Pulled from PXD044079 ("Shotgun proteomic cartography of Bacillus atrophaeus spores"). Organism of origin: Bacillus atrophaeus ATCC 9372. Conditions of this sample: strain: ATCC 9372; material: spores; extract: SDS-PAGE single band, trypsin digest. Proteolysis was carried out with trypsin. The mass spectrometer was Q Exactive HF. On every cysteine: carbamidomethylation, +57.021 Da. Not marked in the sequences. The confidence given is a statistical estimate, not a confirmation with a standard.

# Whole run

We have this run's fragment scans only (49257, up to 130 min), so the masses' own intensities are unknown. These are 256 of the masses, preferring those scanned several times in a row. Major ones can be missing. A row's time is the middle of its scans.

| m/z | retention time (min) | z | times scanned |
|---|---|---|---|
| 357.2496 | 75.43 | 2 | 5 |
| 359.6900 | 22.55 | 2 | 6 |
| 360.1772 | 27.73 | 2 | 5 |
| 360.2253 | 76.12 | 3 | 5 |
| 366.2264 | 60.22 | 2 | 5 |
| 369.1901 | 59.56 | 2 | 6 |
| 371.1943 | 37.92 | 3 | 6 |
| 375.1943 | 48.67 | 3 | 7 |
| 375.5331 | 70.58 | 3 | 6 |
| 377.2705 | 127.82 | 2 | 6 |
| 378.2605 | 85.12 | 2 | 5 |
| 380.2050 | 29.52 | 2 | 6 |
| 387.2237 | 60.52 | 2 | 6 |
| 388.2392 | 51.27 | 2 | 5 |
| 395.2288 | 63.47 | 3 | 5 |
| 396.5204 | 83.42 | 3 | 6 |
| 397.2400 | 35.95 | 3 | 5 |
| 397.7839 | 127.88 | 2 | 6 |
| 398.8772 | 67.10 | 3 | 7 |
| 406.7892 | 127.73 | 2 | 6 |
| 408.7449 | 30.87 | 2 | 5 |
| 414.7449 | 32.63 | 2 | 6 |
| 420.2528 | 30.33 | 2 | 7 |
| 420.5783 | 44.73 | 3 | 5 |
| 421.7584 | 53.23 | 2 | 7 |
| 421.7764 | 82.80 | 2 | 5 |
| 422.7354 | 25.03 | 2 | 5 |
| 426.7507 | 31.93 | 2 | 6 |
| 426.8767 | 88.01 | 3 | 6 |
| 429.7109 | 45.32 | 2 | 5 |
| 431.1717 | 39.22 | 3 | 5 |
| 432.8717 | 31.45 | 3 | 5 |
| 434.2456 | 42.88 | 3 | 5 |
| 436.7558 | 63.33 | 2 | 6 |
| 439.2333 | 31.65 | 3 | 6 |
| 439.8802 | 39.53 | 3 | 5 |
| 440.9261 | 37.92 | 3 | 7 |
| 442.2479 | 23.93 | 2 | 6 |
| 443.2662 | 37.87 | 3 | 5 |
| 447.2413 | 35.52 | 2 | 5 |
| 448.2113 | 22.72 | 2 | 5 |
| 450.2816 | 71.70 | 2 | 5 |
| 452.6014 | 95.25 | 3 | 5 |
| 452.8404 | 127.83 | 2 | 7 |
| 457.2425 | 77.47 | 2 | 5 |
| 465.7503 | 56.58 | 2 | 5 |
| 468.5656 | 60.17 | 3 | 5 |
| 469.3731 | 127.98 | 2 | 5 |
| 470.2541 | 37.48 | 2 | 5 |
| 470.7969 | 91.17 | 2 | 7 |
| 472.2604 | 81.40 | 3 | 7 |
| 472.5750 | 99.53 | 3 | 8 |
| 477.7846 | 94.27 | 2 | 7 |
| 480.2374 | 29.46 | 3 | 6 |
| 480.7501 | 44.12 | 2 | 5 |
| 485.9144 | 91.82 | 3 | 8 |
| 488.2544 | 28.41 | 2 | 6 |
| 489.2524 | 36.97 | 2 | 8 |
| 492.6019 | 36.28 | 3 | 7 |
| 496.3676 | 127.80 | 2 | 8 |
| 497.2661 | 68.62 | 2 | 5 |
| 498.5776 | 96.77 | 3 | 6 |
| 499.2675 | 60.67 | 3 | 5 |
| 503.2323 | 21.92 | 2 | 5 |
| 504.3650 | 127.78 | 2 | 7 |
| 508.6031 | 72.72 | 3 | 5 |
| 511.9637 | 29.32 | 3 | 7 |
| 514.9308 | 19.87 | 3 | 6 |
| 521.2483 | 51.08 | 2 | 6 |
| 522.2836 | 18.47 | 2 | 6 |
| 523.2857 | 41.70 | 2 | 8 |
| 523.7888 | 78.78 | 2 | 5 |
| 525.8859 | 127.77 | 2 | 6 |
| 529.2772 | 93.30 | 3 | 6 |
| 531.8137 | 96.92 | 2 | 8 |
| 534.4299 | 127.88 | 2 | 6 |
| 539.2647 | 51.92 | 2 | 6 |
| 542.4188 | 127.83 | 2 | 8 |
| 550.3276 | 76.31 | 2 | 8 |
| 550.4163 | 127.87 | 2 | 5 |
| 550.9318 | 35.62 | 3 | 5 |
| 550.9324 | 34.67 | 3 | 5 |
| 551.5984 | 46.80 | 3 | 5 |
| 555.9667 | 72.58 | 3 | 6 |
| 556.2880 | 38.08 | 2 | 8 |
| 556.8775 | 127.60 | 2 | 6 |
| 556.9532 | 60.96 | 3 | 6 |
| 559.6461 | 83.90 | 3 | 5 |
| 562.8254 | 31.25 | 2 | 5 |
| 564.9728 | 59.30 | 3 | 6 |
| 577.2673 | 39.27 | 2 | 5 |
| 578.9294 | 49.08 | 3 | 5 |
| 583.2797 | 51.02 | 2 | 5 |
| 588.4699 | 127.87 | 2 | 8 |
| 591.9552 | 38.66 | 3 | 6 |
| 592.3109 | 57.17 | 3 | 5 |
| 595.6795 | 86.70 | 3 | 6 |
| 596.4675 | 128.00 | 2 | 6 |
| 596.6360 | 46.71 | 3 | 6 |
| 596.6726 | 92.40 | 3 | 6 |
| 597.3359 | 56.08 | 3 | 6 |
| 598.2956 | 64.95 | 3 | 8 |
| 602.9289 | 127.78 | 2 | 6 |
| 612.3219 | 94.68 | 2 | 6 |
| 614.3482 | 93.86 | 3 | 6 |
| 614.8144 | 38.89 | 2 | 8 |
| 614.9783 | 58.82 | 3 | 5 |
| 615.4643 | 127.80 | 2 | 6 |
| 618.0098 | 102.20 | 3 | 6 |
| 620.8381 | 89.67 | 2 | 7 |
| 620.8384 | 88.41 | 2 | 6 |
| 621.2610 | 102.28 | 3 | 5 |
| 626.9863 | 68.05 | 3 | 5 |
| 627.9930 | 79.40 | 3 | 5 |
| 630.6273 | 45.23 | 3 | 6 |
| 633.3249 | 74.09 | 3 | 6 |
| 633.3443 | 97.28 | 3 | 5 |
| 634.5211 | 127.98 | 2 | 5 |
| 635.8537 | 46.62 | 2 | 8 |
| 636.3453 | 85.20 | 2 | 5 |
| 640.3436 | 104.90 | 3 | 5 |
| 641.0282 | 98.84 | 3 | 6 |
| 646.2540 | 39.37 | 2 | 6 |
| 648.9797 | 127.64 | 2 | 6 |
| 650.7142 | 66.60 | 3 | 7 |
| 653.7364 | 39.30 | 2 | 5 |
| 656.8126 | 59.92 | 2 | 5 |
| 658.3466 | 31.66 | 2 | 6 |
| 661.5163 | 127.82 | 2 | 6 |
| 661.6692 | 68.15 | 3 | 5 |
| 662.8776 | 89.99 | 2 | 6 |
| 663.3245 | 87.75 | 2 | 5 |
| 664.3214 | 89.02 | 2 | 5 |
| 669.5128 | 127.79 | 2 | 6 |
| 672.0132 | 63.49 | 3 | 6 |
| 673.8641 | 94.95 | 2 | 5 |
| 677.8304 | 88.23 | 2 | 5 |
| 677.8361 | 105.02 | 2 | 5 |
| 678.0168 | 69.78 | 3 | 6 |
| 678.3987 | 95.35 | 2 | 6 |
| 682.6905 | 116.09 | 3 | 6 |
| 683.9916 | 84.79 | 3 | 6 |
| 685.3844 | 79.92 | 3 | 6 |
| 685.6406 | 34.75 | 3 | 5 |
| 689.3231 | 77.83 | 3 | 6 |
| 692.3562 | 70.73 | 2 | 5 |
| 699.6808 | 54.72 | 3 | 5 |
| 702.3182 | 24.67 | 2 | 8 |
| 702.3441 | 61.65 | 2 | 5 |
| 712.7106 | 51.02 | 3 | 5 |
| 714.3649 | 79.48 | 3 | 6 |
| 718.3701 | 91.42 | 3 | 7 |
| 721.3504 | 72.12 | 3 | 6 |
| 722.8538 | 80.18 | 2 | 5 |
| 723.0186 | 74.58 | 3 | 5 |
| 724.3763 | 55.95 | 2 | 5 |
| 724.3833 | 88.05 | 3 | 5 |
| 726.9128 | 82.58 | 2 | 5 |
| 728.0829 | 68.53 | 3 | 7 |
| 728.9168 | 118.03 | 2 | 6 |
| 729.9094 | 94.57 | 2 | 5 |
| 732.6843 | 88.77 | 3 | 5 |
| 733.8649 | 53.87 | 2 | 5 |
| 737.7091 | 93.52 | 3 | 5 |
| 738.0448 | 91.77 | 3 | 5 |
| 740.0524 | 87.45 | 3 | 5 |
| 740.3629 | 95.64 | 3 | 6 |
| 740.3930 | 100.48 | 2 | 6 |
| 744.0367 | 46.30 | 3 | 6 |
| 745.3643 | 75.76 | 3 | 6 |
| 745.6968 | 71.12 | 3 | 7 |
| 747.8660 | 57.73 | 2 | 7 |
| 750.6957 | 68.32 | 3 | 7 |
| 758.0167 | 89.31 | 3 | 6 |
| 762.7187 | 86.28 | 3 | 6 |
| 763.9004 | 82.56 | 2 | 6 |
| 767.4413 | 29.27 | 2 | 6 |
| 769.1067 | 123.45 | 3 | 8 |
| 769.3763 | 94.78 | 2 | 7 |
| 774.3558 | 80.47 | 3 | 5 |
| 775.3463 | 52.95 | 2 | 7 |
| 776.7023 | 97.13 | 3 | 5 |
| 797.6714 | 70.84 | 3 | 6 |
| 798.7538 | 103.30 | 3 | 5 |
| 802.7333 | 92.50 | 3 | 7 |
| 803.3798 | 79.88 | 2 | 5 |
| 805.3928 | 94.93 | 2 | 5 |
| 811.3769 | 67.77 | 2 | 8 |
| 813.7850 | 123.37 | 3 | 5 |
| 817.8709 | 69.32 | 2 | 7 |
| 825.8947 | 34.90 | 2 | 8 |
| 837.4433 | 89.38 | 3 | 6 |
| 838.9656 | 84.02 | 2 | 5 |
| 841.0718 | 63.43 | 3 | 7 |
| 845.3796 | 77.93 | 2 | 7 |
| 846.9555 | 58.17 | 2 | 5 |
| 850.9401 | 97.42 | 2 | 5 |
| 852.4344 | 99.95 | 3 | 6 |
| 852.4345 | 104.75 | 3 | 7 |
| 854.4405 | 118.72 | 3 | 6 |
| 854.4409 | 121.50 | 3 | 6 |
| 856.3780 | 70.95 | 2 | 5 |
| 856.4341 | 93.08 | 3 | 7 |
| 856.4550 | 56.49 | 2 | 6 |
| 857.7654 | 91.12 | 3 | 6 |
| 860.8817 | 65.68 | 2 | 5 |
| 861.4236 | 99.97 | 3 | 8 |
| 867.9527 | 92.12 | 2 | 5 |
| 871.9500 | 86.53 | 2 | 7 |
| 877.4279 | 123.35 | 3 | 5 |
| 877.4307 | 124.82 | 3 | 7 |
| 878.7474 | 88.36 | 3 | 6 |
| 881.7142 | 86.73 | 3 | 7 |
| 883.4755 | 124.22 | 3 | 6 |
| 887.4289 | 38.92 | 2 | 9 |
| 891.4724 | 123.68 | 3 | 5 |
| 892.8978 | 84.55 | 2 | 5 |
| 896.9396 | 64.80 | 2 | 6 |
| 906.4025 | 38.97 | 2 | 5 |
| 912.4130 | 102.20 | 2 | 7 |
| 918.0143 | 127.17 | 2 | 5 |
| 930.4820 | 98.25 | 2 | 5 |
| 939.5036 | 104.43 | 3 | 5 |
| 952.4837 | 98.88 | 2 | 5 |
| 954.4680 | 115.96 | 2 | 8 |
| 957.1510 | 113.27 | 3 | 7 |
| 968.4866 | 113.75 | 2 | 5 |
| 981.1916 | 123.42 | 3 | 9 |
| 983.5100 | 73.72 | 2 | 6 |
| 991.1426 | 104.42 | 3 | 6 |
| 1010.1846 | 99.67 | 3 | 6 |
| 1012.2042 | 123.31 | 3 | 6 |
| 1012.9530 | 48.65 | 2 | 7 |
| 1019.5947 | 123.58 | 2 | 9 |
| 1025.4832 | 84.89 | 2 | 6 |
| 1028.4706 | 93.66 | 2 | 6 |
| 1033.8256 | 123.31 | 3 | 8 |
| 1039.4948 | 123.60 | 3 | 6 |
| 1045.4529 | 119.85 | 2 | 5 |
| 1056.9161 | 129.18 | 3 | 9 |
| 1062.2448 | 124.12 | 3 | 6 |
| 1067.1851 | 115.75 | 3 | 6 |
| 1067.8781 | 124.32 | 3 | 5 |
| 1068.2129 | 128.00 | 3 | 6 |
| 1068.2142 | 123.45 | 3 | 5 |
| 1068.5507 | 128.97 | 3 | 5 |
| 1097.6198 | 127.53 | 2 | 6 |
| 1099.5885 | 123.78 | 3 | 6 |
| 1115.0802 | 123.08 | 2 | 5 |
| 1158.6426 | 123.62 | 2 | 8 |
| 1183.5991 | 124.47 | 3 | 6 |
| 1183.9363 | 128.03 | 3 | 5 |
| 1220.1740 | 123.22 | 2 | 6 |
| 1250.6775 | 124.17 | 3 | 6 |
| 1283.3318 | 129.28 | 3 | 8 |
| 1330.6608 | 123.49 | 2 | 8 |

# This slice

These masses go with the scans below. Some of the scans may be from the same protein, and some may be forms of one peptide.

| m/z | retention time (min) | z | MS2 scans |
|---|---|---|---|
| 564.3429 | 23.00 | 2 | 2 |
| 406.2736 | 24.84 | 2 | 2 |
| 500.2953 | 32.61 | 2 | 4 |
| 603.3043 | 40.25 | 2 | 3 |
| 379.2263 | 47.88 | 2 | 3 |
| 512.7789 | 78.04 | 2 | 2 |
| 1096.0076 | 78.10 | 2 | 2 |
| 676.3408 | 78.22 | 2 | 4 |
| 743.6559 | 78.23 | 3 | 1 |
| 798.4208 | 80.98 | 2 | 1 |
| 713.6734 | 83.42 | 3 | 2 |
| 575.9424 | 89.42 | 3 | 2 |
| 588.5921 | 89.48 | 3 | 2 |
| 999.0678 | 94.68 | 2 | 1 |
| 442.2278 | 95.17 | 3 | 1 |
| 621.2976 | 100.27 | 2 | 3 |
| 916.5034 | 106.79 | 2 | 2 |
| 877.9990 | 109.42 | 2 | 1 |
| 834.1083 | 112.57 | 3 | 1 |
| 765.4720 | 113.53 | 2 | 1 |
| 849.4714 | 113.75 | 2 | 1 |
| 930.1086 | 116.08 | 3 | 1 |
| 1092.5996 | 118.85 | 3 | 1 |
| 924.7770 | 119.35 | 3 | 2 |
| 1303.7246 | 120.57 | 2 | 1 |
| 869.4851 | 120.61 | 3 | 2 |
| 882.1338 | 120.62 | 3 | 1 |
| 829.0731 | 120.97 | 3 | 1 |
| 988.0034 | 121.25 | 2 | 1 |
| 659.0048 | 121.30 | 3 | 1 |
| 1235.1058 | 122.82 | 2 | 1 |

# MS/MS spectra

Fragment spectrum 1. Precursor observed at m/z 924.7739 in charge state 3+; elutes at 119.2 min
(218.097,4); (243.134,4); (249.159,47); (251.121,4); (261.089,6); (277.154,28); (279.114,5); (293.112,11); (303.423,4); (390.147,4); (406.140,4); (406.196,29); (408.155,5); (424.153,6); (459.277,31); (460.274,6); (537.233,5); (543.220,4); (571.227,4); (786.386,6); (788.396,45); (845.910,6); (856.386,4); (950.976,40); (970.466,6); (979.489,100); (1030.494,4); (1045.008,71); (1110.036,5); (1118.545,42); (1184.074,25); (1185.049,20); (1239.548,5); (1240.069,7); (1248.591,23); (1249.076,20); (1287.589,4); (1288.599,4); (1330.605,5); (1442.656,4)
Best hit: LYEMFMGPLDASIAWSESGLDGARR
Posterior probability: 90%
From: Leucine--tRNA ligase (leuS, A0ABM5M0D6)
Fragment ions:
a2	249.159
internal-MF-CO	251.121
internal-EM	261.089
b2	277.154
internal-MF	279.114
internal-YE	293.112
internal-EMF-H2O	390.147
internal-YEM-H2O	406.140
b3	406.196
internal-EMF	408.155
internal-YEM	424.153
y4	459.277
b4	537.233
y15 2+	788.396
y16 2+	845.910
y18 2+	950.976
y19 2+	979.489
y10-NH3	1030.494
y20 2+	1045.008
y21-NH3 2+	1110.036
y21 2+	1118.545
y22 2+	1184.074
y23-NH3 2+	1240.069
y23 2+	1248.591

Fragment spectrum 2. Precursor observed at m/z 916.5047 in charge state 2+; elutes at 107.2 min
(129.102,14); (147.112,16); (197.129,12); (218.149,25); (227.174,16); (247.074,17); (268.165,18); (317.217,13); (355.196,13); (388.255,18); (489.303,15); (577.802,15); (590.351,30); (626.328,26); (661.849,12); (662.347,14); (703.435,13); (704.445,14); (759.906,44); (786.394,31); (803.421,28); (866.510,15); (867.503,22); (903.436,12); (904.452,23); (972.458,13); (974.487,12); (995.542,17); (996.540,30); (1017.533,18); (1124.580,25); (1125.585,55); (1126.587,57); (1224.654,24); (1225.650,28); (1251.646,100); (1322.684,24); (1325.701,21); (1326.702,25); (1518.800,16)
Best hit: LLSPVAPHLAEELWTR
Posterior probability: 90%
From: Leucine--tRNA ligase (leuS, A0ABM5M0D6)
Fragment ions:
b2	227.174
internal-PVA	268.165
internal-SPVA	355.196
y9 2+	577.802
y10 2+	626.328
y11 2+	661.849
y11 2+ 13C	662.347
y13 2+	759.906
y14 2+	803.421
y7	904.452
y8	1017.533
y10	1251.646
y11	1322.684
y13	1518.800
Probable second peptide in the scan: MDNGSTVEEYITTAVAK (2+), giving y1 147.112, y2 218.149, b2 247.074, y3 317.217, y4 388.255, y5 489.303, y6 590.351, y7 703.435, y9 995.542, y10 1124.580

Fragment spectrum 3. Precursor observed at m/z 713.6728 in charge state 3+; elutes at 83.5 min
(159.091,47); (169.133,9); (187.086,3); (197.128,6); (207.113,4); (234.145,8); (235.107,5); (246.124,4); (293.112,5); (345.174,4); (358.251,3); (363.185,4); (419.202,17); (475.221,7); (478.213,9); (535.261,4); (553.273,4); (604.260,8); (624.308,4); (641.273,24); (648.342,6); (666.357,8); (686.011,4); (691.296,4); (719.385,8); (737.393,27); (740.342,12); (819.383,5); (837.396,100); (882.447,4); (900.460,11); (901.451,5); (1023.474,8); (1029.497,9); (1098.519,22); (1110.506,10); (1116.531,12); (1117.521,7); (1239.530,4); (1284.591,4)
Best hit: LGHTGSIAYESWPVYDESK
Posterior probability: 99%
From: Leucine--tRNA ligase (leuS, A0ABM5M0D6)
Fragment ions:
Imm-W	159.091
internal-PV-CO	169.133
internal-PV	197.128
internal-AY-CO	207.113
y2	234.145
internal-AY	235.107
internal-YE	293.112
y3-H2O	345.174
y3	363.185
y7 2+	419.202
internal-PVYD	475.221
y4	478.213
b6-H2O	535.261
b6	553.273
internal-PVYDE	604.260
y5	641.273
b7-H2O	648.342
b7	666.357
internal-PVYDES	691.296
b8-H2O	719.385
b8	737.393
y6	740.342
y7-H2O	819.383
y7	837.396
b9-H2O	882.447
b9	900.460
y8	1023.474
b10	1029.497
b11-H2O	1098.519
y9	1110.506
b11	1116.531
b12-H2O	1284.591

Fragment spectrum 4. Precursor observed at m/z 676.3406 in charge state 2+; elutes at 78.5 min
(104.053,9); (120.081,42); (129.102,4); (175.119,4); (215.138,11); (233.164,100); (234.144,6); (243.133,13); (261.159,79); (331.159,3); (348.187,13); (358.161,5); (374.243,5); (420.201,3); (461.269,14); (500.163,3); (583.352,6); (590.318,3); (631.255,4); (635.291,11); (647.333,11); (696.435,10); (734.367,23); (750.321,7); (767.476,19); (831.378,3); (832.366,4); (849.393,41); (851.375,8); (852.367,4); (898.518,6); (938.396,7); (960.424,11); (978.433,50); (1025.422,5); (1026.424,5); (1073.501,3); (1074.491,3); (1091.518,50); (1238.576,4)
Best hit: LFIEDSGELNSK
Posterior probability: 99%
From: Leucine--tRNA ligase (leuS, A0ABM5M0D6)
Fragment ions:
Imm-F	120.081
y1-H2O	129.102
internal-IE-CO	215.138
a2	233.164
y2	234.144
internal-IE	243.133
b2	261.159
y3-NH3	331.159
y3	348.187
internal-IED	358.161
b3	374.243
y4	461.269
y5	590.318
y6	647.333
y7	734.367
y8-H2O	831.378
y8-NH3	832.366
y8	849.393
y9-H2O	960.424
y9	978.433
y10-H2O	1073.501
y10-NH3	1074.491
y10	1091.518
y11	1238.576
Probable second peptide in the scan: VRDVILAMTSSTDSQMNR (3+), giving y1 175.119, y3 420.201, b5 583.352, y5 635.291, b6 696.435, y6 750.321, b7 767.476, b8 898.518, y8 938.396, y9 1025.422

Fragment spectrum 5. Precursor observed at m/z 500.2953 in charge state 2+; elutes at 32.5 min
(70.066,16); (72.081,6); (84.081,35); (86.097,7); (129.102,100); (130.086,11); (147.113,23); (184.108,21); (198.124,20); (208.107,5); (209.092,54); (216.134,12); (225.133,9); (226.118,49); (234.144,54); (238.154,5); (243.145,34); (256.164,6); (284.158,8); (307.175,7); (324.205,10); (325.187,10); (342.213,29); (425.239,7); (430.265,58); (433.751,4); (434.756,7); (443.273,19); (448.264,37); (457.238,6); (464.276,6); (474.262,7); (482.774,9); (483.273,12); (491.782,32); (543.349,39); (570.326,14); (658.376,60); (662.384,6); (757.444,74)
Best hit: NKVDLPVSK
Posterior probability: 99%
From: 3-hydroxyisobutyrate dehydrogenase (BATR1942_02815, A0ABM5LUM6)
Fragment ions:
Imm-P	70.066
Imm-V	72.081
Imm-K-NH3	84.081
Imm-L/I	86.097
y1-H2O	129.102
y1-NH3	130.086
y1	147.113
y2-H2O	216.134
b2-H2O	225.133
b2-NH3	226.118
y2	234.144
b2	243.145
internal-PVS	284.158
b3-H2O	324.205
b3-NH3	325.187
b3	342.213
internal-VDLP	425.239
y4	430.265
y8-NH3 2+	434.756
y8 2+	443.273
b4	457.238
precursor-NH3 2+	491.782
y5	543.349
b5	570.326
y6	658.376
y7	757.444

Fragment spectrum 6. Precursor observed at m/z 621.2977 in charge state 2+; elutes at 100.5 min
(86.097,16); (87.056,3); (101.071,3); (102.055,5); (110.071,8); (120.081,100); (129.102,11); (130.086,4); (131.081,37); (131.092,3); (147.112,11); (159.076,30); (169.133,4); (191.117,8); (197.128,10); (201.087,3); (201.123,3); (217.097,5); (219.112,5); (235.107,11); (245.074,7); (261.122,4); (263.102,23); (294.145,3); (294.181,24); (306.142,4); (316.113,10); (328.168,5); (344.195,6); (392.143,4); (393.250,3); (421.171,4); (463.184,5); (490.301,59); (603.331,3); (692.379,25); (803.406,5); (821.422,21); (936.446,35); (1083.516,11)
Best hit: SAFDEAMPVFK
Posterior probability: 99%
From: 3-hydroxyisobutyrate dehydrogenase (BATR1942_02815, A0ABM5LUM6)
Fragment ions:
Imm-E	102.055
Imm-F	120.081
y1-H2O	129.102
y1-NH3	130.086
a2	131.081
y1	147.112
b2	159.076
internal-PV-CO	169.133
internal-AF-CO	191.117
internal-PV	197.128
internal-EA	201.087
internal-AF	219.112
internal-FD-CO	235.107
internal-DE	245.074
internal-FD	263.102
y2	294.181
b3	306.142
internal-DEA	316.113
internal-MPV	328.168
internal-PVF	344.195
internal-FDE	392.143
y3	393.250
b4	421.171
internal-AFDE	463.184
y4	490.301
y6	692.379
y7-H2O	803.406
y7	821.422
y8	936.446
y9	1083.516

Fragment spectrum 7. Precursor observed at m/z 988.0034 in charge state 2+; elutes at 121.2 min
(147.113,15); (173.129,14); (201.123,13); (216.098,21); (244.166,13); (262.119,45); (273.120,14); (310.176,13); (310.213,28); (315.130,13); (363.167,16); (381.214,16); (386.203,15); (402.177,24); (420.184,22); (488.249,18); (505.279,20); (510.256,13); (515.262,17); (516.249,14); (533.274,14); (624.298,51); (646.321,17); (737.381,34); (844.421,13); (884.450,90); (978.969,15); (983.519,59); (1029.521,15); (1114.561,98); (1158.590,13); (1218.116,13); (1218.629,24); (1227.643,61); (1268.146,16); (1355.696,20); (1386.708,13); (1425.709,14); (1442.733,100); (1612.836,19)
Best hit: FNTGISQLMVFINEAYK
Posterior probability: 99%
From: Leucine--tRNA ligase (leuS, A0ABM5M0D6)
Fragment ions:
y1	147.113
internal-IS-CO	173.129
internal-IS	201.123
internal-NT	216.098
b2	262.119
internal-NTG	273.120
y2	310.176
internal-NEA	315.130
b3	363.167
y3	381.214
internal-NTGI	386.203
b4-H2O	402.177
b4	420.184
a5	505.279
y4	510.256
b5-H2O	515.262
b5-NH3	516.249
b5	533.274
y5	624.298
y6	737.381
b8-NH3	844.421
y7	884.450
y8	983.519
y9	1114.561
y10	1227.643
y11	1355.696
y12-NH3	1425.709
y12	1442.733
y14	1612.836

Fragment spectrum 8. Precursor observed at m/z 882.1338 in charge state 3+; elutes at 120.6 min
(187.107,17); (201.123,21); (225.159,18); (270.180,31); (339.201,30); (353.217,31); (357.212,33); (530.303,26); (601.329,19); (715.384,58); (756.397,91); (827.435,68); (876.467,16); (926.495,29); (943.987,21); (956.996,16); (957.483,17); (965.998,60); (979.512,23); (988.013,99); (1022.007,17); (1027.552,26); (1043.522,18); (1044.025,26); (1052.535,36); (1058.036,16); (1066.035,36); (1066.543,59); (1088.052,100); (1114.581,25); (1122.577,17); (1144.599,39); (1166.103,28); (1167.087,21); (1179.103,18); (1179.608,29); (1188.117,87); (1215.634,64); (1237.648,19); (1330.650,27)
Best hit: GLVSLAEPGILLIDTSTVAPELNQR with a calcium ion in place of two protons (+37.947 Da) (unlocalised)
Posterior probability: 90%
From: 3-hydroxyisobutyrate dehydrogenase (BATR1942_02815, A0ABM5LUM6)
Fragment ions:
internal-VS	187.107
internal-SL	201.123
b3	270.180
b4-H2O	339.201
b4	357.212
y4	530.303
y6	756.397
y7	827.435
precursor-NH3 3+	876.467
y8	926.495
b10-H2O	957.483
y9	1027.552
y19-H2O 2+	1043.522
y19-NH3 2+	1044.025
y19 2+	1052.535
y20 2+	1088.052
y10	1114.581
y21 2+	1144.599
y22-H2O 2+	1179.103
y22-NH3 2+	1179.608
y22 2+	1188.117
y11	1215.634
y23 2+	1237.648
y12	1330.650

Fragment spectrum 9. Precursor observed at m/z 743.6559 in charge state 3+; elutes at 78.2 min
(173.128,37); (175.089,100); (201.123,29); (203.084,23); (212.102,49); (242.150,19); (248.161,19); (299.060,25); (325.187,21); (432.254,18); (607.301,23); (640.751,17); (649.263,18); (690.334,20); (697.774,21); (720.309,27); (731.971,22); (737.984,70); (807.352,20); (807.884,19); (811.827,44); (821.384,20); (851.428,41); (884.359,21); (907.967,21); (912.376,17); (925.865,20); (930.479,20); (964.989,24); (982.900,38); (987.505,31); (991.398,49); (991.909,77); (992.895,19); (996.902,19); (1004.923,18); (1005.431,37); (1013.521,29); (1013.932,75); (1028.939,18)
Best hit: AMGENIFHVNENIDSGTNTK and a calcium ion in place of two protons (+37.947 Da), position not fixed by the fragments
Posterior probability: 40%
From: 3-hydroxyisobutyrate dehydrogenase (BATR1942_02815, A0ABM5LUM6), if the peptide is right
Fragment ions:
a2	175.089
b2	203.084
y2	248.161
y6	607.301
b11 2+	640.751
b12 2+	697.774
precursor-NH3 3+	737.984
y14 2+	807.352
b14 2+	811.827
b17-NH3 2+	925.865
b18 2+	991.398
y18-H2O 2+	1004.923
y18-NH3 2+	1005.431
y18 2+	1013.932

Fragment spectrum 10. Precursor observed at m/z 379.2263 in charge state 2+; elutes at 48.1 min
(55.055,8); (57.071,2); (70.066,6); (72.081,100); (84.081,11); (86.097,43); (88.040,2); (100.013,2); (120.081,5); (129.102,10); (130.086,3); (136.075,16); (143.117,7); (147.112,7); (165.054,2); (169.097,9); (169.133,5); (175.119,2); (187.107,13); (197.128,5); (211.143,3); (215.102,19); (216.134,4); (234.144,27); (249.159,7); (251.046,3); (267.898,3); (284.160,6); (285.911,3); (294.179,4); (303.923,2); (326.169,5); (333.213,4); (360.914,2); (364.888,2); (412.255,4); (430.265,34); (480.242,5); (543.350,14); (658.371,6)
Compared with scan 5, this peptide measures about 242.14 Da lighter. Recurring here: that scan's y1, y2, y4, y5 and y6. Moved by the same mass: scan 5's b4 to 215.102 (b2 here).
Best hit: VDLPVSK
Posterior probability: 99%
From: 3-hydroxyisobutyrate dehydrogenase (BATR1942_02815, A0ABM5LUM6)
Fragment ions:
Imm-P	70.066
Imm-V	72.081
Imm-K-NH3	84.081
Imm-L/I	86.097
Imm-D	88.040
y1-H2O	129.102
y1-NH3	130.086
y1	147.112
internal-PV-CO	169.133
a2	187.107
internal-PV	197.128
internal-LP	211.143
b2	215.102
y2-H2O	216.134
y2	234.144
internal-PVS	284.160
internal-DLP	326.169
y3	333.213
y4-H2O	412.255
y4	430.265
y5	543.350
y6	658.371

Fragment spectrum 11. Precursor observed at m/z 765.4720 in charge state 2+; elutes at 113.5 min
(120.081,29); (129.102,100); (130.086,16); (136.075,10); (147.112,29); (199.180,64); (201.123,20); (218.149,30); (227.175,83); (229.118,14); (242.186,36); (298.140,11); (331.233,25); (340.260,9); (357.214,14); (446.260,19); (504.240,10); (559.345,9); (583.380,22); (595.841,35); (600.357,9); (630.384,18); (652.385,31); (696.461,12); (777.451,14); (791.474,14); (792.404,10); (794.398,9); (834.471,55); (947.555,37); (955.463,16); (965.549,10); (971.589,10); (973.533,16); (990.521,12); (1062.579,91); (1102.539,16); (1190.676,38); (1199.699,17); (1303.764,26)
Best hit: LLLKDLGFALDLAK
Posterior probability: 99%
From: 3-hydroxyisobutyrate dehydrogenase (BATR1942_02815, A0ABM5LUM6)
Fragment ions:
Imm-F	120.081
y1-H2O	129.102
y1-NH3	130.086
y1	147.112
a2	199.180
y2-NH3	201.123
y2	218.149
b2	227.175
internal-DL	229.118
internal-LK	242.186
y3	331.233
b3	340.260
internal-LKD	357.214
y4	446.260
y5	559.345
b5	583.380
y11 2+	595.841
b11 2+	600.357
y6	630.384
y12 2+	652.385
b6	696.461
y7	777.451
y8	834.471
y9	947.555
b9	971.589
y10	1062.579
y11	1190.676
b11	1199.699
y12	1303.764

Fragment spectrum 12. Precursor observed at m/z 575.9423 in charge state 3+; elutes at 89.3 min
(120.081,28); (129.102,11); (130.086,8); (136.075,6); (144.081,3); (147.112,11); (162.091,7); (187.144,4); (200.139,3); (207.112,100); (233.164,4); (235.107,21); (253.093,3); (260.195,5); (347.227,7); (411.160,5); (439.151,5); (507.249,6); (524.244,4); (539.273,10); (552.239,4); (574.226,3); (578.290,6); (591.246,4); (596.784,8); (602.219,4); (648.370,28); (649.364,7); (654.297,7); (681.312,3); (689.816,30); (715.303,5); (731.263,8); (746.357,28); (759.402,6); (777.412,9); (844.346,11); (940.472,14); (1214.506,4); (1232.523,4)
Best hit: SFIADDHYEPGFSLK
Posterior probability: 99%
From: 3-hydroxyisobutyrate dehydrogenase (BATR1942_02815, A0ABM5LUM6)
Fragment ions:
Imm-F	120.081
y1-H2O	129.102
y1-NH3	130.086
Imm-Y	136.075
y1	147.112
a2	207.112
b2	235.107
internal-DH	253.093
y2	260.195
y3	347.227
y9 2+	539.273
y10 2+	596.784
y6	648.370
y11 2+	654.297
y12 2+	689.816
y13 2+	746.357
y7-H2O	759.402
y7	777.412
y8	940.472
b11-H2O	1214.506
b11	1232.523

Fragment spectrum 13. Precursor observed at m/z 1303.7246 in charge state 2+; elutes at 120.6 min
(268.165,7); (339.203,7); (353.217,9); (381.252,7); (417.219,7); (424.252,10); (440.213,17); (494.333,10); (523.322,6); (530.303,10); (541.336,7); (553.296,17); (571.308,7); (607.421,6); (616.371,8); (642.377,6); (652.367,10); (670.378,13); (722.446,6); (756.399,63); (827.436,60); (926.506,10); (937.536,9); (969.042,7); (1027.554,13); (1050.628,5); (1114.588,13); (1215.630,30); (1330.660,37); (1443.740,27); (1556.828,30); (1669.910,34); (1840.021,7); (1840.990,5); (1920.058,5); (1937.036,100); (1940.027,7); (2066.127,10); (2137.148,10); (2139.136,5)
Against scan 8, the neutral mass is about 37.94 Da lighter. The peaks in common include that scan's y4, y6, y7, y8, y9, y10, y11 and y12.
Best hit: GLVSLAEPGILLIDTSTVAPELNQR
Posterior probability: 99%
From: 3-hydroxyisobutyrate dehydrogenase (BATR1942_02815, A0ABM5LUM6)
Fragment ions:
internal-PGI	268.165
b4-H2O	339.203
internal-PGIL	381.252
y3	417.219
internal-PGILL	494.333
b6-H2O	523.322
y4	530.303
b6	541.336
internal-PGILLI	607.421
b7-H2O	652.367
b7	670.378
y6	756.399
y7	827.436
y8	926.506
b10	937.536
y18 2+	969.042
y9	1027.554
b11	1050.628
y10	1114.588
y11	1215.630
y12	1330.660
y13	1443.740
y14	1556.828
y15	1669.910
y17	1840.021
y18-NH3	1920.058
y19	2066.127
y20	2137.148

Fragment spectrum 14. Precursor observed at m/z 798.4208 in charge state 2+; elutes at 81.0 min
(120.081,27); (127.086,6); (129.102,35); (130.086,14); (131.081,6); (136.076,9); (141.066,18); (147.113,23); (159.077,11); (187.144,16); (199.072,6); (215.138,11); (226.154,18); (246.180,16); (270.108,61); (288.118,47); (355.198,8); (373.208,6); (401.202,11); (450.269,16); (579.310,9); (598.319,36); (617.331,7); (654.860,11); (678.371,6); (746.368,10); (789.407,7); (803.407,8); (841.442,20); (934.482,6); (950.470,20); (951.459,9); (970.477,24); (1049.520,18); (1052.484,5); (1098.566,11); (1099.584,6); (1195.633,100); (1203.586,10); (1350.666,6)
Best hit: ASELPKEYVEGFVK
Posterior probability: 99%
From: Leucine--tRNA ligase (leuS, A0ABM5M0D6)
Fragment ions:
Imm-F	120.081
y1-H2O	129.102
y1-NH3	130.086
a2	131.081
Imm-Y	136.076
b2-H2O	141.066
y1	147.113
b2	159.077
internal-PK	226.154
y2	246.180
b3-H2O	270.108
b3	288.118
internal-PKE	355.198
a4	373.208
b4	401.202
y4	450.269
y5	579.310
y10 2+	598.319
internal-PKEYV	617.331
y11 2+	654.860
y6	678.371
internal-PKEYVE	746.368
precursor-H2O 2+	789.407
y7	841.442
y8	970.477
y9	1098.566
y10	1195.633
b11	1203.586
b12	1350.666

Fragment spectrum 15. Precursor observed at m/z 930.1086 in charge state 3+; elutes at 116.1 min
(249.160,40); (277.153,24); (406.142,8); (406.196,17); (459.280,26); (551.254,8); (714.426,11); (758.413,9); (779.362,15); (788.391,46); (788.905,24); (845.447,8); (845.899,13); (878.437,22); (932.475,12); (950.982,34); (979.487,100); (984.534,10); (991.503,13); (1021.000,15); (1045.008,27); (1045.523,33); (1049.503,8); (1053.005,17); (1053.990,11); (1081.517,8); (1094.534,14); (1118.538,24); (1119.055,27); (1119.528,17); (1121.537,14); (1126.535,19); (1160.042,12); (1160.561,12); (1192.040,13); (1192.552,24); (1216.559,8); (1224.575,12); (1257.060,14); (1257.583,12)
Best hit: LYEMFM[+15.9949]GPLDASIAWSESGLDGARR
Posterior probability: 45%
Not ruled out: LYEM[+15.9949]FMGPLDASIAWSESGLDGARR - 40%
The doubt is over which residue is modified.
From: Leucine--tRNA ligase (leuS, A0ABM5M0D6)
Fragment ions (best match):
a2	249.160
b2	277.153
b3	406.196
y4	459.280
y15 2+	788.391
y16 2+	845.899
y18 2+	950.982
y19 2+	979.487
y20-CH4SO 2+	1021.000
y20 2+	1053.005
y21-CH4SO 2+	1094.534
y21 2+	1126.535
y22 2+	1192.040
y22 2+ 13C	1192.552
y11-NH3	1216.559

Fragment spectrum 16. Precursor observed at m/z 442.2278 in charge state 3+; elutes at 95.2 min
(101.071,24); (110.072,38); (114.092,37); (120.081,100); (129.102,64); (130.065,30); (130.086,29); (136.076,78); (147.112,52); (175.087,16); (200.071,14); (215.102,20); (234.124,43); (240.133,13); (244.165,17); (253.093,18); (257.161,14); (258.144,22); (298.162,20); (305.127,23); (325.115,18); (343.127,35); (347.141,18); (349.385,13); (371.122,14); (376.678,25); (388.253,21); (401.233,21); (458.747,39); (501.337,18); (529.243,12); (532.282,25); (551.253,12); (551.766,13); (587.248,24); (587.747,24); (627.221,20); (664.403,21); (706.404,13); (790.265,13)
Best hit: NFFDHYLLQK
Posterior probability: 99%
From: Choline esterase (BATR1942_07105, A0ABM5LX36)
Fragment ions:
Imm-Q	101.071
Imm-H	110.072
Imm-F	120.081
y1-H2O	129.102
y1-NH3	130.086
Imm-Y	136.076
y1	147.112
a2	234.124
internal-DH	253.093
y2-H2O	257.161
y2-NH3	258.144
y3	388.253
y6 2+	401.233
y7 2+	458.747
y4	501.337
internal-DHYL	529.243
y8 2+	532.282
y5	664.403

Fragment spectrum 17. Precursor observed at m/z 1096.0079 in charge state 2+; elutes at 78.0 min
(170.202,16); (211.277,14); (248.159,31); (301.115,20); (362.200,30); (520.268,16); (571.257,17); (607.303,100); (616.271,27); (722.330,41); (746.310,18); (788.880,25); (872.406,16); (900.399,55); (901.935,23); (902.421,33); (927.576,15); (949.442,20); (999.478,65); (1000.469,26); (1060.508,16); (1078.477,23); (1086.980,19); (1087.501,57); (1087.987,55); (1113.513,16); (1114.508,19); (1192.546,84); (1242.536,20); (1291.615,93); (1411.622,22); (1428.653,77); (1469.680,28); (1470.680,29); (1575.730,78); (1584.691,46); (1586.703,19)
Best hit: AMGENIFHVNENIDSGTNTK
Posterior probability: 99%
From: 3-hydroxyisobutyrate dehydrogenase (BATR1942_02815, A0ABM5LUM6)
Fragment ions:
y2	248.159
internal-GEN	301.115
y3	362.200
y5	520.268
y6	607.303
b6	616.271
y7	722.330
b7-NH3	746.310
a8	872.406
b8	900.399
y16 2+	901.935
y9	949.442
b9	999.478
y19 2+	1060.508
precursor-NH3 2+	1087.501
b10	1113.513
b10 13C	1114.508
y11	1192.546
b11	1242.536
y12	1291.615
y13-NH3	1411.622
y13	1428.653
b13	1469.680
b13 13C	1470.680
y14	1575.730
b14	1584.691

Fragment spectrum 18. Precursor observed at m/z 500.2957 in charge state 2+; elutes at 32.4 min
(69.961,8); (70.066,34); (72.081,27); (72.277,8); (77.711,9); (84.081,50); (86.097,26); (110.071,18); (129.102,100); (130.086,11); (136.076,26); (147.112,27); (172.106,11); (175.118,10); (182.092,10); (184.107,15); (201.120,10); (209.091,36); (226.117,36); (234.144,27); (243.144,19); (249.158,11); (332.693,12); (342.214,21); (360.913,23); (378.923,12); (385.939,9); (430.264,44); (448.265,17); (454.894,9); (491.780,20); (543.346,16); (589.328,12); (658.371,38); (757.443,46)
Same precursor as scan 5 and at about the same time. Shared peaks include that scan's b2, b3, y1, y2, y4, y5, y6 and y7.
Best hit: NKVDLPVSK
Posterior probability: 99%
From: 3-hydroxyisobutyrate dehydrogenase (BATR1942_02815, A0ABM5LUM6)
Fragment ions:
Imm-P	70.066
Imm-V	72.081
Imm-K-NH3	84.081
Imm-L/I	86.097
y1-H2O	129.102
y1-NH3	130.086
y1	147.112
b2-NH3	226.117
y2	234.144
b2	243.144
b3	342.214
y4	430.264
precursor-NH3 2+	491.780
y5	543.346
y6	658.371
y7	757.443

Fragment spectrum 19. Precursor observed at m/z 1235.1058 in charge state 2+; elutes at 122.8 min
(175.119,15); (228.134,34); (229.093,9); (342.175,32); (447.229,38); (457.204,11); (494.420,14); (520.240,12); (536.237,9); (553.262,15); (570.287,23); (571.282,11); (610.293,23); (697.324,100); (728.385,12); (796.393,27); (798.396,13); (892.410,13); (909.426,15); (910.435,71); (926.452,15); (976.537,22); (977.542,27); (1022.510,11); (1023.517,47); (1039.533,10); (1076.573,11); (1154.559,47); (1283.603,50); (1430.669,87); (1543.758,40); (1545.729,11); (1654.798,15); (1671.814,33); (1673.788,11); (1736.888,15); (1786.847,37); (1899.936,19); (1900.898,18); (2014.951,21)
Best hit: INNLDLDQLFEMLNVSYGQSR
Posterior probability: 99%
From: 3-hydroxyisobutyrate dehydrogenase (BATR1942_02815, A0ABM5LUM6)
Fragment ions:
y1	175.119
b2	228.134
internal-NN	229.093
b3	342.175
y4	447.229
internal-NNLD	457.204
b5-NH3	553.262
b5	570.287
y5	610.293
y6	697.324
y7	796.393
b7	798.396
b8-NH3	909.426
y8	910.435
b8	926.452
b9-NH3	1022.510
y9	1023.517
b9	1039.533
y10	1154.559
y11	1283.603
y12	1430.669
y13	1543.758
y14-NH3	1654.798
y14	1671.814
y15	1786.847
y16	1899.936
y17	2014.951

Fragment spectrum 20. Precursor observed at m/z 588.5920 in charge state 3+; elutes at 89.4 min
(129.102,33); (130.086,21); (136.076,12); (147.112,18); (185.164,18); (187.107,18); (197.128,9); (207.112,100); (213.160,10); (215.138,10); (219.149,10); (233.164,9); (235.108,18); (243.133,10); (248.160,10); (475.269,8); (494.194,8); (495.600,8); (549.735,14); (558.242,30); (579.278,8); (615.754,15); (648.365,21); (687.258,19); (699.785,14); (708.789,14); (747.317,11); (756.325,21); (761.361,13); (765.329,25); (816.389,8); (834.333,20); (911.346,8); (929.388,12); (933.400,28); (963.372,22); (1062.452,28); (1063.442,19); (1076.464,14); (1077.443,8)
Best hit: SFIADDHYEPGFSLK, carrying a calcium ion in place of two protons (+37.947 Da) at an undetermined site
Posterior probability: 40%
From: 3-hydroxyisobutyrate dehydrogenase (BATR1942_02815, A0ABM5LUM6), if the peptide is right
Fragment ions:
y1-H2O	129.102
y1-NH3	130.086
Imm-Y	136.076
y1	147.112
a2	207.112
b2	235.108
y9-NH3 2+	549.735
y9 2+	558.242
y10 2+	615.754
y6	648.365
y12-H2O 2+	699.785
y12 2+	708.789
y13-H2O 2+	756.325
y13 2+	765.329

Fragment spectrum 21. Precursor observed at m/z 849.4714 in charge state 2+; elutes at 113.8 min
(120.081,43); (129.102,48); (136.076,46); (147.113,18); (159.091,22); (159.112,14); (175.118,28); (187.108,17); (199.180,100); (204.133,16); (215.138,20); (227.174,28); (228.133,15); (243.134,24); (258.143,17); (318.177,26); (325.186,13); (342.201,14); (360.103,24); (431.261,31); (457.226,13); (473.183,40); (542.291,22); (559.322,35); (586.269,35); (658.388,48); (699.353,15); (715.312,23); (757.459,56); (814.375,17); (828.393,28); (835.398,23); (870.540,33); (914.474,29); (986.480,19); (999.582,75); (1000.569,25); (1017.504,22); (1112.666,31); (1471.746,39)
Best hit: LIDDEIEIVVQLNGK
Posterior probability: 99%
From: Leucine--tRNA ligase (leuS, A0ABM5M0D6)
Fragment ions:
y1-H2O	129.102
y1	147.113
y2-NH3	187.108
a2	199.180
y2	204.133
internal-EI-CO	215.138
b2	227.174
internal-VQ	228.133
internal-EI	243.134
y3	318.177
b3	342.201
internal-DDE	360.103
y4	431.261
b4	457.226
y5-NH3	542.291
y5	559.322
b5	586.269
y6	658.388
b6	699.353
y7	757.459
b7	828.393
y8	870.540
y9	999.582
y10	1112.666
y13	1471.746

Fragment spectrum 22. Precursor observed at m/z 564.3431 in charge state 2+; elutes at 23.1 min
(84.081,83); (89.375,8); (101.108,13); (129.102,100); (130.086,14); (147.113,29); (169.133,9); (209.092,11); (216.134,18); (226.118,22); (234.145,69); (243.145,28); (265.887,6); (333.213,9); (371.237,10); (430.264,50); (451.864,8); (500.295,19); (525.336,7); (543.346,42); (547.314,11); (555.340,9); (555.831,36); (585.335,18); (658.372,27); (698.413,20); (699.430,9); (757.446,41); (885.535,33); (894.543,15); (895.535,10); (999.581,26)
Against scan 18, this peptide measures about 128.09 Da heavier. Recurring here: that scan's y1, y2, y4, y5, y6 and y7. Shifted by that mass: that scan's b2 to 371.237 (b3 here).
Best hit: KNKVDLPVSK
Posterior probability: 99%
From: 3-hydroxyisobutyrate dehydrogenase (BATR1942_02815, A0ABM5LUM6)
Fragment ions:
Imm-K-NH3	84.081
a1	101.108
y1-H2O	129.102
y1-NH3	130.086
y1	147.113
y2-H2O	216.134
b2-NH3	226.118
y2	234.145
b2	243.145
y3	333.213
b3	371.237
y4	430.264
y9 2+	500.295
y5-H2O	525.336
y5	543.346
precursor-H2O 2+	555.340
precursor-NH3 2+	555.831
b5	585.335
y6	658.372
b6	698.413
y7	757.446
y8	885.535
b8	894.543
y9	999.581

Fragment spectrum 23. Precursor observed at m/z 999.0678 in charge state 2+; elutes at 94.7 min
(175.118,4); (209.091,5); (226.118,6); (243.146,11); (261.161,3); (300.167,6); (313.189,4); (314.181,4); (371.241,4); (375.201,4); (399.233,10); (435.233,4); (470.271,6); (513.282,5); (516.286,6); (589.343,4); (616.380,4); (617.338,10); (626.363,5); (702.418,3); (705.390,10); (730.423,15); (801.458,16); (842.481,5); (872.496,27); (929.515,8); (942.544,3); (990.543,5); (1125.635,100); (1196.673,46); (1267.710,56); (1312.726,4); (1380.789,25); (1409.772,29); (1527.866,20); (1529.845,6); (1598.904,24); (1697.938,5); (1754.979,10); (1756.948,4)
Best hit: NKGVAFLAAPVSGGVIGAVNR
Posterior probability: 99%
From: 3-hydroxyisobutyrate dehydrogenase (BATR1942_02815, A0ABM5LUM6)
Fragment ions:
y1	175.118
b2-NH3	226.118
b2	243.146
internal-FL	261.161
b3	300.167
a4	371.241
internal-GVAF	375.201
b4	399.233
b5	470.271
y5	516.286
a6	589.343
b6	617.338
b7	730.423
b8	801.458
y9	842.481
b9	872.496
y10	929.515
precursor-NH3 2+	990.543
y12	1125.635
y13	1196.673
y14	1267.710
y15	1380.789
y16	1527.866
y17	1598.904
y19	1754.979

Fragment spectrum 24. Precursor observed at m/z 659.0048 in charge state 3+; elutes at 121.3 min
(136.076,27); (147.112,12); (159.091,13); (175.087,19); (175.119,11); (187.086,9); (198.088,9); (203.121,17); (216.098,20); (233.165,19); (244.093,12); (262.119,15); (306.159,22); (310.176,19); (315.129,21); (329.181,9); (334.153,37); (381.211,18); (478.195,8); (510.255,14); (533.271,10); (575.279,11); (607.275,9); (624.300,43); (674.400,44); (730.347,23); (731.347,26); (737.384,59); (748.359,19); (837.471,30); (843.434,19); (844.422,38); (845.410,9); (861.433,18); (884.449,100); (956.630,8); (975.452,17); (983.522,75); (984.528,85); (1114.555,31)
Same neutral mass as scan 7, at another charge and at about the same time. Recurring here: that scan's y2, y3, y4, y5, y6, y7, y8 and y9.
Best hit: FNTGISQLMVFINEAYK
Posterior probability: 99%
From: Leucine--tRNA ligase (leuS, A0ABM5M0D6)
Fragment ions:
Imm-Y	136.076
y1	147.112
internal-NT-H2O	198.088
internal-NT	216.098
internal-NE	244.093
b2	262.119
y2	310.176
internal-NEA	315.129
internal-ISQ	329.181
y3	381.211
internal-NEAY	478.195
y4	510.255
b5	533.271
y5-NH3	607.275
y5	624.300
b7-H2O	730.347
b7-NH3	731.347
y6	737.384
b7	748.359
b8-H2O	843.434
b8-NH3	844.422
b8	861.433
y7	884.449
b9-NH3	975.452
y8	983.522
y8 13C	984.528
y9	1114.555

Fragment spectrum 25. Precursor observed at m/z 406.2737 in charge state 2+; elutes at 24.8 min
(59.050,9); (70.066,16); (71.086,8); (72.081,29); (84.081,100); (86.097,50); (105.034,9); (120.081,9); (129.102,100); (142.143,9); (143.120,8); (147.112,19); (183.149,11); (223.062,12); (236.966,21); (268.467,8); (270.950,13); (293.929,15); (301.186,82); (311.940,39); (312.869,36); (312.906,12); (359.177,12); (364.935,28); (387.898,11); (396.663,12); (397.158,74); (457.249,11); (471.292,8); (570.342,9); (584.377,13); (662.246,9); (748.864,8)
Best hit: KVIAVPGK
Posterior probability: 99%
From: Leucine--tRNA ligase (leuS, A0ABM5M0D6)
Fragment ions:
Imm-P	70.066
Imm-V	72.081
Imm-K-NH3	84.081
Imm-L/I	86.097
y1-H2O	129.102
y1	147.112
y3	301.186
y5	471.292
y6	584.377

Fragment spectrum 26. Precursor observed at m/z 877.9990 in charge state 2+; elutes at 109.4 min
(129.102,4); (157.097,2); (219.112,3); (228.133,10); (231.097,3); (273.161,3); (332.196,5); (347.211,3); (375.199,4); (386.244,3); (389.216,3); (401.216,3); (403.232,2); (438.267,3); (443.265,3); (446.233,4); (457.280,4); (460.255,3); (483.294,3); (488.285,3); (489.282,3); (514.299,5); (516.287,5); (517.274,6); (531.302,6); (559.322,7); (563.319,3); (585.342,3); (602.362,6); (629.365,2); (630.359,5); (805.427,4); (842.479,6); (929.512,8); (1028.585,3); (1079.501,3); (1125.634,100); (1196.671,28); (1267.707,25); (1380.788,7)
Relative to scan 23, this peptide measures about 242.14 Da lighter. Shared peaks include scan 23's y5, y9, y10, y12, y13, y14 and y15. Shifted by that mass: that scan's b4 to 157.097 (b2 here), b5 to 228.133 (b3 here), b6 to 375.199 (b4 here), b7 to 488.285 (b5 here), b8 to 559.322 (b6 here).
Best hit: GVAFLAAPVSGGVIGAVNR
Posterior probability: 99%
From: 3-hydroxyisobutyrate dehydrogenase (BATR1942_02815, A0ABM5LUM6)
Fragment ions:
a2	129.102
b2	157.097
internal-AF	219.112
b3	228.133
internal-AFL	332.196
b4	375.199
internal-AFLA	403.232
b5	488.285
y5	516.287
b6	559.322
y12 2+	563.319
a7	602.362
y6	629.365
b7	630.359
y9	842.479
y10	929.512
y11	1028.585
y12	1125.634
y13	1196.671
y14	1267.707
y15	1380.788

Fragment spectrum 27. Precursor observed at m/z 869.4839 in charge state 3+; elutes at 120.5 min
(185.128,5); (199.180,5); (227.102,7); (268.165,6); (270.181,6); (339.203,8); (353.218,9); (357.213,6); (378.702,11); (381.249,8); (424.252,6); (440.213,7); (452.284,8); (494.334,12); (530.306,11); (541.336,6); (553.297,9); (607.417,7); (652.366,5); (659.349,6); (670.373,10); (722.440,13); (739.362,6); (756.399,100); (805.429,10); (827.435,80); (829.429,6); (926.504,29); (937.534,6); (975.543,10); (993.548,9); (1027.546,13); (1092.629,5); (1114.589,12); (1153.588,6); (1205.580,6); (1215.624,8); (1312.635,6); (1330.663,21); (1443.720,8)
The same neutral mass as scan 13, at another charge and at about the same time. The peaks in common include scan 13's y6, y7, y8, y9, y10, y11, y12 and y13.
Best hit: GLVSLAEPGILLIDTSTVAPELNQR
Posterior probability: 99%
From: 3-hydroxyisobutyrate dehydrogenase (BATR1942_02815, A0ABM5LUM6)
Fragment ions:
internal-LA	185.128
internal-EP	227.102
internal-PGI	268.165
b3	270.181
b4-H2O	339.203
b4	357.213
y6 2+	378.702
internal-PGIL	381.249
b5-H2O	452.284
internal-PGILL	494.334
y4	530.306
b6	541.336
internal-PGILLI	607.417
b7-H2O	652.366
y5	659.349
b7	670.373
y6-NH3	739.362
y6	756.399
y7	827.435
y8	926.504
b10	937.534
y9	1027.546
y10	1114.589
y11	1215.624
y12-H2O	1312.635
y12	1330.663
y13	1443.720

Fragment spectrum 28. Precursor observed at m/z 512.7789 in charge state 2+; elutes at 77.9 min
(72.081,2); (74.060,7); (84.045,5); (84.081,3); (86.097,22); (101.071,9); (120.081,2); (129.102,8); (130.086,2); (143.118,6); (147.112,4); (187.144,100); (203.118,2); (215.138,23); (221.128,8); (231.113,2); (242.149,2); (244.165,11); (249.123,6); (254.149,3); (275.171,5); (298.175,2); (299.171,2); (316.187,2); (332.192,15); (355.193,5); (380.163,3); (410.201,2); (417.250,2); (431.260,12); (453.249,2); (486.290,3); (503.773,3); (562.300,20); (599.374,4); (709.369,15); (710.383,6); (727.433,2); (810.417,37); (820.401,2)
Best hit: TLTFMVGGAK
Posterior probability: 99%
From: 3-hydroxyisobutyrate dehydrogenase (BATR1942_02815, A0ABM5LUM6)
Fragment ions:
Imm-V	72.081
a1	74.060
Imm-K-NH3	84.081
Imm-L/I	86.097
Imm-F	120.081
y1-H2O	129.102
y1-NH3	130.086
y1	147.112
a2	187.144
b2	215.138
internal-TF-CO	221.128
internal-TF-H2O	231.113
internal-TF	249.123
y3	275.171
b3-H2O	298.175
b3	316.187
y4	332.192
internal-TFM	380.163
y5	431.260
y9-H2O 2+	453.249
precursor-H2O 2+	503.773
y6	562.300
y7	709.369
y8	810.417

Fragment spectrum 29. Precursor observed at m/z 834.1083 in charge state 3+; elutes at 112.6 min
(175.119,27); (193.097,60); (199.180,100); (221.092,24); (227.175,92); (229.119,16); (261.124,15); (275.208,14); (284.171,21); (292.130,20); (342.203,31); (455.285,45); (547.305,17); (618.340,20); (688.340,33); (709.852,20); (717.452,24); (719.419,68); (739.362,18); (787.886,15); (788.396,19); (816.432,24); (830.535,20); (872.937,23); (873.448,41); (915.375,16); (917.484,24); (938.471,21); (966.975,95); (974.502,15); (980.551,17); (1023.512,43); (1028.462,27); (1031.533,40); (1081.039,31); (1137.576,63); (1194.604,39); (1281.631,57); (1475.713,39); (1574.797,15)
Best hit: LLLDIGMGIVGHSYGGPTTAIVCR
Posterior probability: 99%
From: Choline esterase (BATR1942_07105, A0ABM5LX36)
Fragment ions:
y1	175.119
internal-YG-CO	193.097
a2	199.180
internal-YG	221.092
b2	227.175
internal-LD	229.119
internal-LLD	342.203
b4	455.285
y4	547.305
y5	618.340
y13 2+	709.852
y15 2+	787.886
y17 2+	872.937
y8	917.484
y18 2+	938.471
y19 2+	966.975
y9	974.502
y20 2+	1023.512
y10	1031.533
y21 2+	1081.039
y22 2+	1137.576
y11	1194.604
y12	1281.631
y14	1475.713
y15	1574.797

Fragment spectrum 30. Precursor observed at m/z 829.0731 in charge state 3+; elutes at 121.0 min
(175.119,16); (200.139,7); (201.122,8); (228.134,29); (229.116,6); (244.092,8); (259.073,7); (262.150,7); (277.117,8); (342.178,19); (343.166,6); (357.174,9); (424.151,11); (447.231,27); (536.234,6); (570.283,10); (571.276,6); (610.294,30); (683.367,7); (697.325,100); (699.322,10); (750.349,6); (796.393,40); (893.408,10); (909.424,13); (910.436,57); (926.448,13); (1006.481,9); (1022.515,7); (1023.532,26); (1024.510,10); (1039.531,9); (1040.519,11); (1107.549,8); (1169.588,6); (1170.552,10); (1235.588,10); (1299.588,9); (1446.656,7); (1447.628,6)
Compared with scan 19, the neutral mass is about 16.00 Da heavier. Shared peaks include scan 19's b9, y1, y4, y5, y6, y7, y8 and y9. Shifted by that mass: that scan's y10 to 1170.552, y11 to 1299.588, y12 to 1446.656.
Best hit: INNLDLDQLFEM[+15.9949]LNVSYGQSR
Posterior probability: 99%
From: 3-hydroxyisobutyrate dehydrogenase (BATR1942_02815, A0ABM5LUM6)
Fragment ions:
y1	175.119
a2	200.139
internal-LD-CO	201.122
b2	228.134
internal-LD	229.116
internal-DQ	244.092
y2	262.150
internal-FE	277.117
b3	342.178
internal-LDQ	357.174
internal-FEM[+15.9949]	424.151
y4	447.231
b5	570.283
y5	610.294
b6	683.367
y6	697.325
y7	796.393
y8-NH3	893.408
b8-NH3	909.424
y8	910.436
b8	926.448
y9-NH3	1006.481
b9-NH3	1022.515
y9	1023.532
b9	1039.531
b10-NH3	1169.588
y10	1170.552
y11	1299.588
y12	1446.656

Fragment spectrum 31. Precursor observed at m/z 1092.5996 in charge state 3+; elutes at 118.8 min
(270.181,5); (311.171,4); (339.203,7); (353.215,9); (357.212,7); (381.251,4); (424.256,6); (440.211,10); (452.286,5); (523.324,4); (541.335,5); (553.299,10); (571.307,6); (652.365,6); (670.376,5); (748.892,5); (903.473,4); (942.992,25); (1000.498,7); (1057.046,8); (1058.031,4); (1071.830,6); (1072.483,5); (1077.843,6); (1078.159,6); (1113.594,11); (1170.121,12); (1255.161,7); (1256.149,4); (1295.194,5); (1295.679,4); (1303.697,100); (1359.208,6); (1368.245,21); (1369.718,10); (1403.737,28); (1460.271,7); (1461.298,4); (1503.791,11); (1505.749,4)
Compared with scan 13, the neutral mass is about 669.34 Da heavier. Recurring here: that scan's b6 and b7. Shifted by that mass, divided by the ion's charge: scan 13's y18 2+ to 1303.697 (y24 2+ here).
Best hit: GLVSLAEPGILLIDTSTVAPELNQRIEEAAR
Posterior probability: 90%
From: 3-hydroxyisobutyrate dehydrogenase (BATR1942_02815, A0ABM5LUM6)
Fragment ions:
b3	270.181
b4-H2O	339.203
b4	357.212
internal-PGIL	381.251
b5-H2O	452.286
b6-H2O	523.324
b6	541.335
b7-H2O	652.365
b7	670.376
y13 2+	748.892
y17 2+	942.992
y18 2+	1000.498
y19 2+	1057.046
y20 2+	1113.594
y21 2+	1170.121
y23 2+	1255.161
y24-NH3 2+	1295.194
y24 2+	1303.697
y25-H2O 2+	1359.208
y25 2+	1368.245
y26 2+	1403.737
y27 2+	1460.271
y28 2+	1503.791

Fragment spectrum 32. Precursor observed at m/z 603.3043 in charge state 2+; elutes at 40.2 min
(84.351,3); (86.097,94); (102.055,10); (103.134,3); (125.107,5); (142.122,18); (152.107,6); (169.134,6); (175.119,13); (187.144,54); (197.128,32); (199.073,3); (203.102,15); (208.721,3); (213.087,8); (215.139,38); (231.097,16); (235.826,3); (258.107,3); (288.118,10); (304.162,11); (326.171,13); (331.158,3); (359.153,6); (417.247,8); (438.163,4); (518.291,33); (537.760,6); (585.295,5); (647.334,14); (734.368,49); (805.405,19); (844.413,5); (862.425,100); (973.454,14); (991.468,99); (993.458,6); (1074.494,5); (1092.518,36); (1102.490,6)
Best hit: ITEGASETLER
Posterior probability: 99%
From: Leucine--tRNA ligase (leuS, A0ABM5M0D6)
Fragment ions:
Imm-L/I	86.097
Imm-E	102.055
y1	175.119
a2	187.144
b2-H2O	197.128
internal-TE-CO	203.102
internal-TE-H2O	213.087
b2	215.139
internal-TE	231.097
internal-EGA	258.107
internal-TEG	288.118
y2	304.162
b3-H2O	326.171
internal-TEGA	359.153
y3	417.247
y4	518.291
y10-H2O 2+	537.760
y5	647.334
y6	734.368
y7	805.405
y8-H2O	844.413
y8	862.425
y9-H2O	973.454
y9	991.468
y10	1092.518

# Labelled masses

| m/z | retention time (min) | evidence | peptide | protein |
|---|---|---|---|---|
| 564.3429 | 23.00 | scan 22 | KNKVDLPVSK | 3-hydroxyisobutyrate dehydrogenase (A0ABM5LUM6) |
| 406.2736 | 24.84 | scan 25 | KVIAVPGK | leuS |
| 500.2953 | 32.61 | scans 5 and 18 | NKVDLPVSK | 3-hydroxyisobutyrate dehydrogenase (A0ABM5LUM6) |
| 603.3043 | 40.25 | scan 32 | ITEGASETLER | leuS |
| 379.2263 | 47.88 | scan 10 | VDLPVSK | 3-hydroxyisobutyrate dehydrogenase (A0ABM5LUM6) |
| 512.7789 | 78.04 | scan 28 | TLTFMVGGAK | 3-hydroxyisobutyrate dehydrogenase (A0ABM5LUM6) |
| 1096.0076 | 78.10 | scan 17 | AMGENIFHVNENIDSGTNTK | 3-hydroxyisobutyrate dehydrogenase (A0ABM5LUM6) |
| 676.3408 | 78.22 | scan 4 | LFIEDSGELNSK | leuS |
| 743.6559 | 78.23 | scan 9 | AMGENIFHVNENIDSGTNTK, carrying a calcium ion in place of two protons (+37.947 Da) at an undetermined site (only a guess) | 3-hydroxyisobutyrate dehydrogenase (A0ABM5LUM6), if the peptide is right |
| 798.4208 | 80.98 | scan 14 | ASELPKEYVEGFVK | leuS |
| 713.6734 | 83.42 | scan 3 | LGHTGSIAYESWPVYDESK | leuS |
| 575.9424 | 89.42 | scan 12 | SFIADDHYEPGFSLK | 3-hydroxyisobutyrate dehydrogenase (A0ABM5LUM6) |
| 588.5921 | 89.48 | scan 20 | SFIADDHYEPGFSLK with a calcium ion in place of two protons (+37.947 Da); the site is not settled (only a guess) | 3-hydroxyisobutyrate dehydrogenase (A0ABM5LUM6), if the peptide is right |
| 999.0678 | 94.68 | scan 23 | NKGVAFLAAPVSGGVIGAVNR | 3-hydroxyisobutyrate dehydrogenase (A0ABM5LUM6) |
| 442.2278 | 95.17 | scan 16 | NFFDHYLLQK | Choline esterase (A0ABM5LX36) |
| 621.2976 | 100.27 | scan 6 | SAFDEAMPVFK | 3-hydroxyisobutyrate dehydrogenase (A0ABM5LUM6) |
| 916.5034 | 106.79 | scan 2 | LLSPVAPHLAEELWTR | leuS |
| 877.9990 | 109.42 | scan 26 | GVAFLAAPVSGGVIGAVNR | 3-hydroxyisobutyrate dehydrogenase (A0ABM5LUM6) |
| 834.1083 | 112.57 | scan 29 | LLLDIGMGIVGHSYGGPTTAIVCR | Choline esterase (A0ABM5LX36) |
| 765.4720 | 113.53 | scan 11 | LLLKDLGFALDLAK | 3-hydroxyisobutyrate dehydrogenase (A0ABM5LUM6) |
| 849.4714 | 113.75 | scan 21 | LIDDEIEIVVQLNGK | leuS |
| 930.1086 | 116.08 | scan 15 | LYEMFM[+15.9949]GPLDASIAWSESGLDGARR (site uncertain) | leuS |
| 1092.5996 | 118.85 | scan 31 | GLVSLAEPGILLIDTSTVAPELNQRIEEAAR | 3-hydroxyisobutyrate dehydrogenase (A0ABM5LUM6) |
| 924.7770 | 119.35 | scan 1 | LYEMFMGPLDASIAWSESGLDGARR | leuS |
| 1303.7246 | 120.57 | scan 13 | GLVSLAEPGILLIDTSTVAPELNQR | 3-hydroxyisobutyrate dehydrogenase (A0ABM5LUM6) |
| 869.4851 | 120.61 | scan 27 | GLVSLAEPGILLIDTSTVAPELNQR | 3-hydroxyisobutyrate dehydrogenase (A0ABM5LUM6) |
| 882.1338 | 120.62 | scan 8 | GLVSLAEPGILLIDTSTVAPELNQR with a calcium ion in place of two protons (+37.947 Da); the site is not settled | 3-hydroxyisobutyrate dehydrogenase (A0ABM5LUM6) |
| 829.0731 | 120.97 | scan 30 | INNLDLDQLFEM[+15.9949]LNVSYGQSR | 3-hydroxyisobutyrate dehydrogenase (A0ABM5LUM6) |
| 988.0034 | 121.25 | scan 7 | FNTGISQLMVFINEAYK | leuS |
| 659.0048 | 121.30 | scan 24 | FNTGISQLMVFINEAYK | leuS |
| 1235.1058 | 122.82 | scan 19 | INNLDLDQLFEMLNVSYGQSR | 3-hydroxyisobutyrate dehydrogenase (A0ABM5LUM6) |

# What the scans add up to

- Scans 1, 2, 3, 4, 7, 14, 15, 21, 24, 25 and 32: 9 peptides of Leucine--tRNA ligase (leuS, A0ABM5M0D6). These scans cover residues 601-625, 633-655, 673-753 and 790-797 of its 804 residues.
- Scans 5, 6, 8, 10, 11, 12, 13, 17, 18, 19, 22, 23, 26, 27, 28, 30 and 31: 13 peptides of 3-hydroxyisobutyrate dehydrogenase (BATR1942_02815, A0ABM5LUM6). These scans cover residues 80-172, 195-215 and 223-261 of its 294 residues. Scans 9 and 20 may belong here too.
- Scans 16 and 29: 2 peptides of Choline esterase (BATR1942_07105, A0ABM5LX36). These scans cover residues 234-257 and 351-360 of its 381 residues.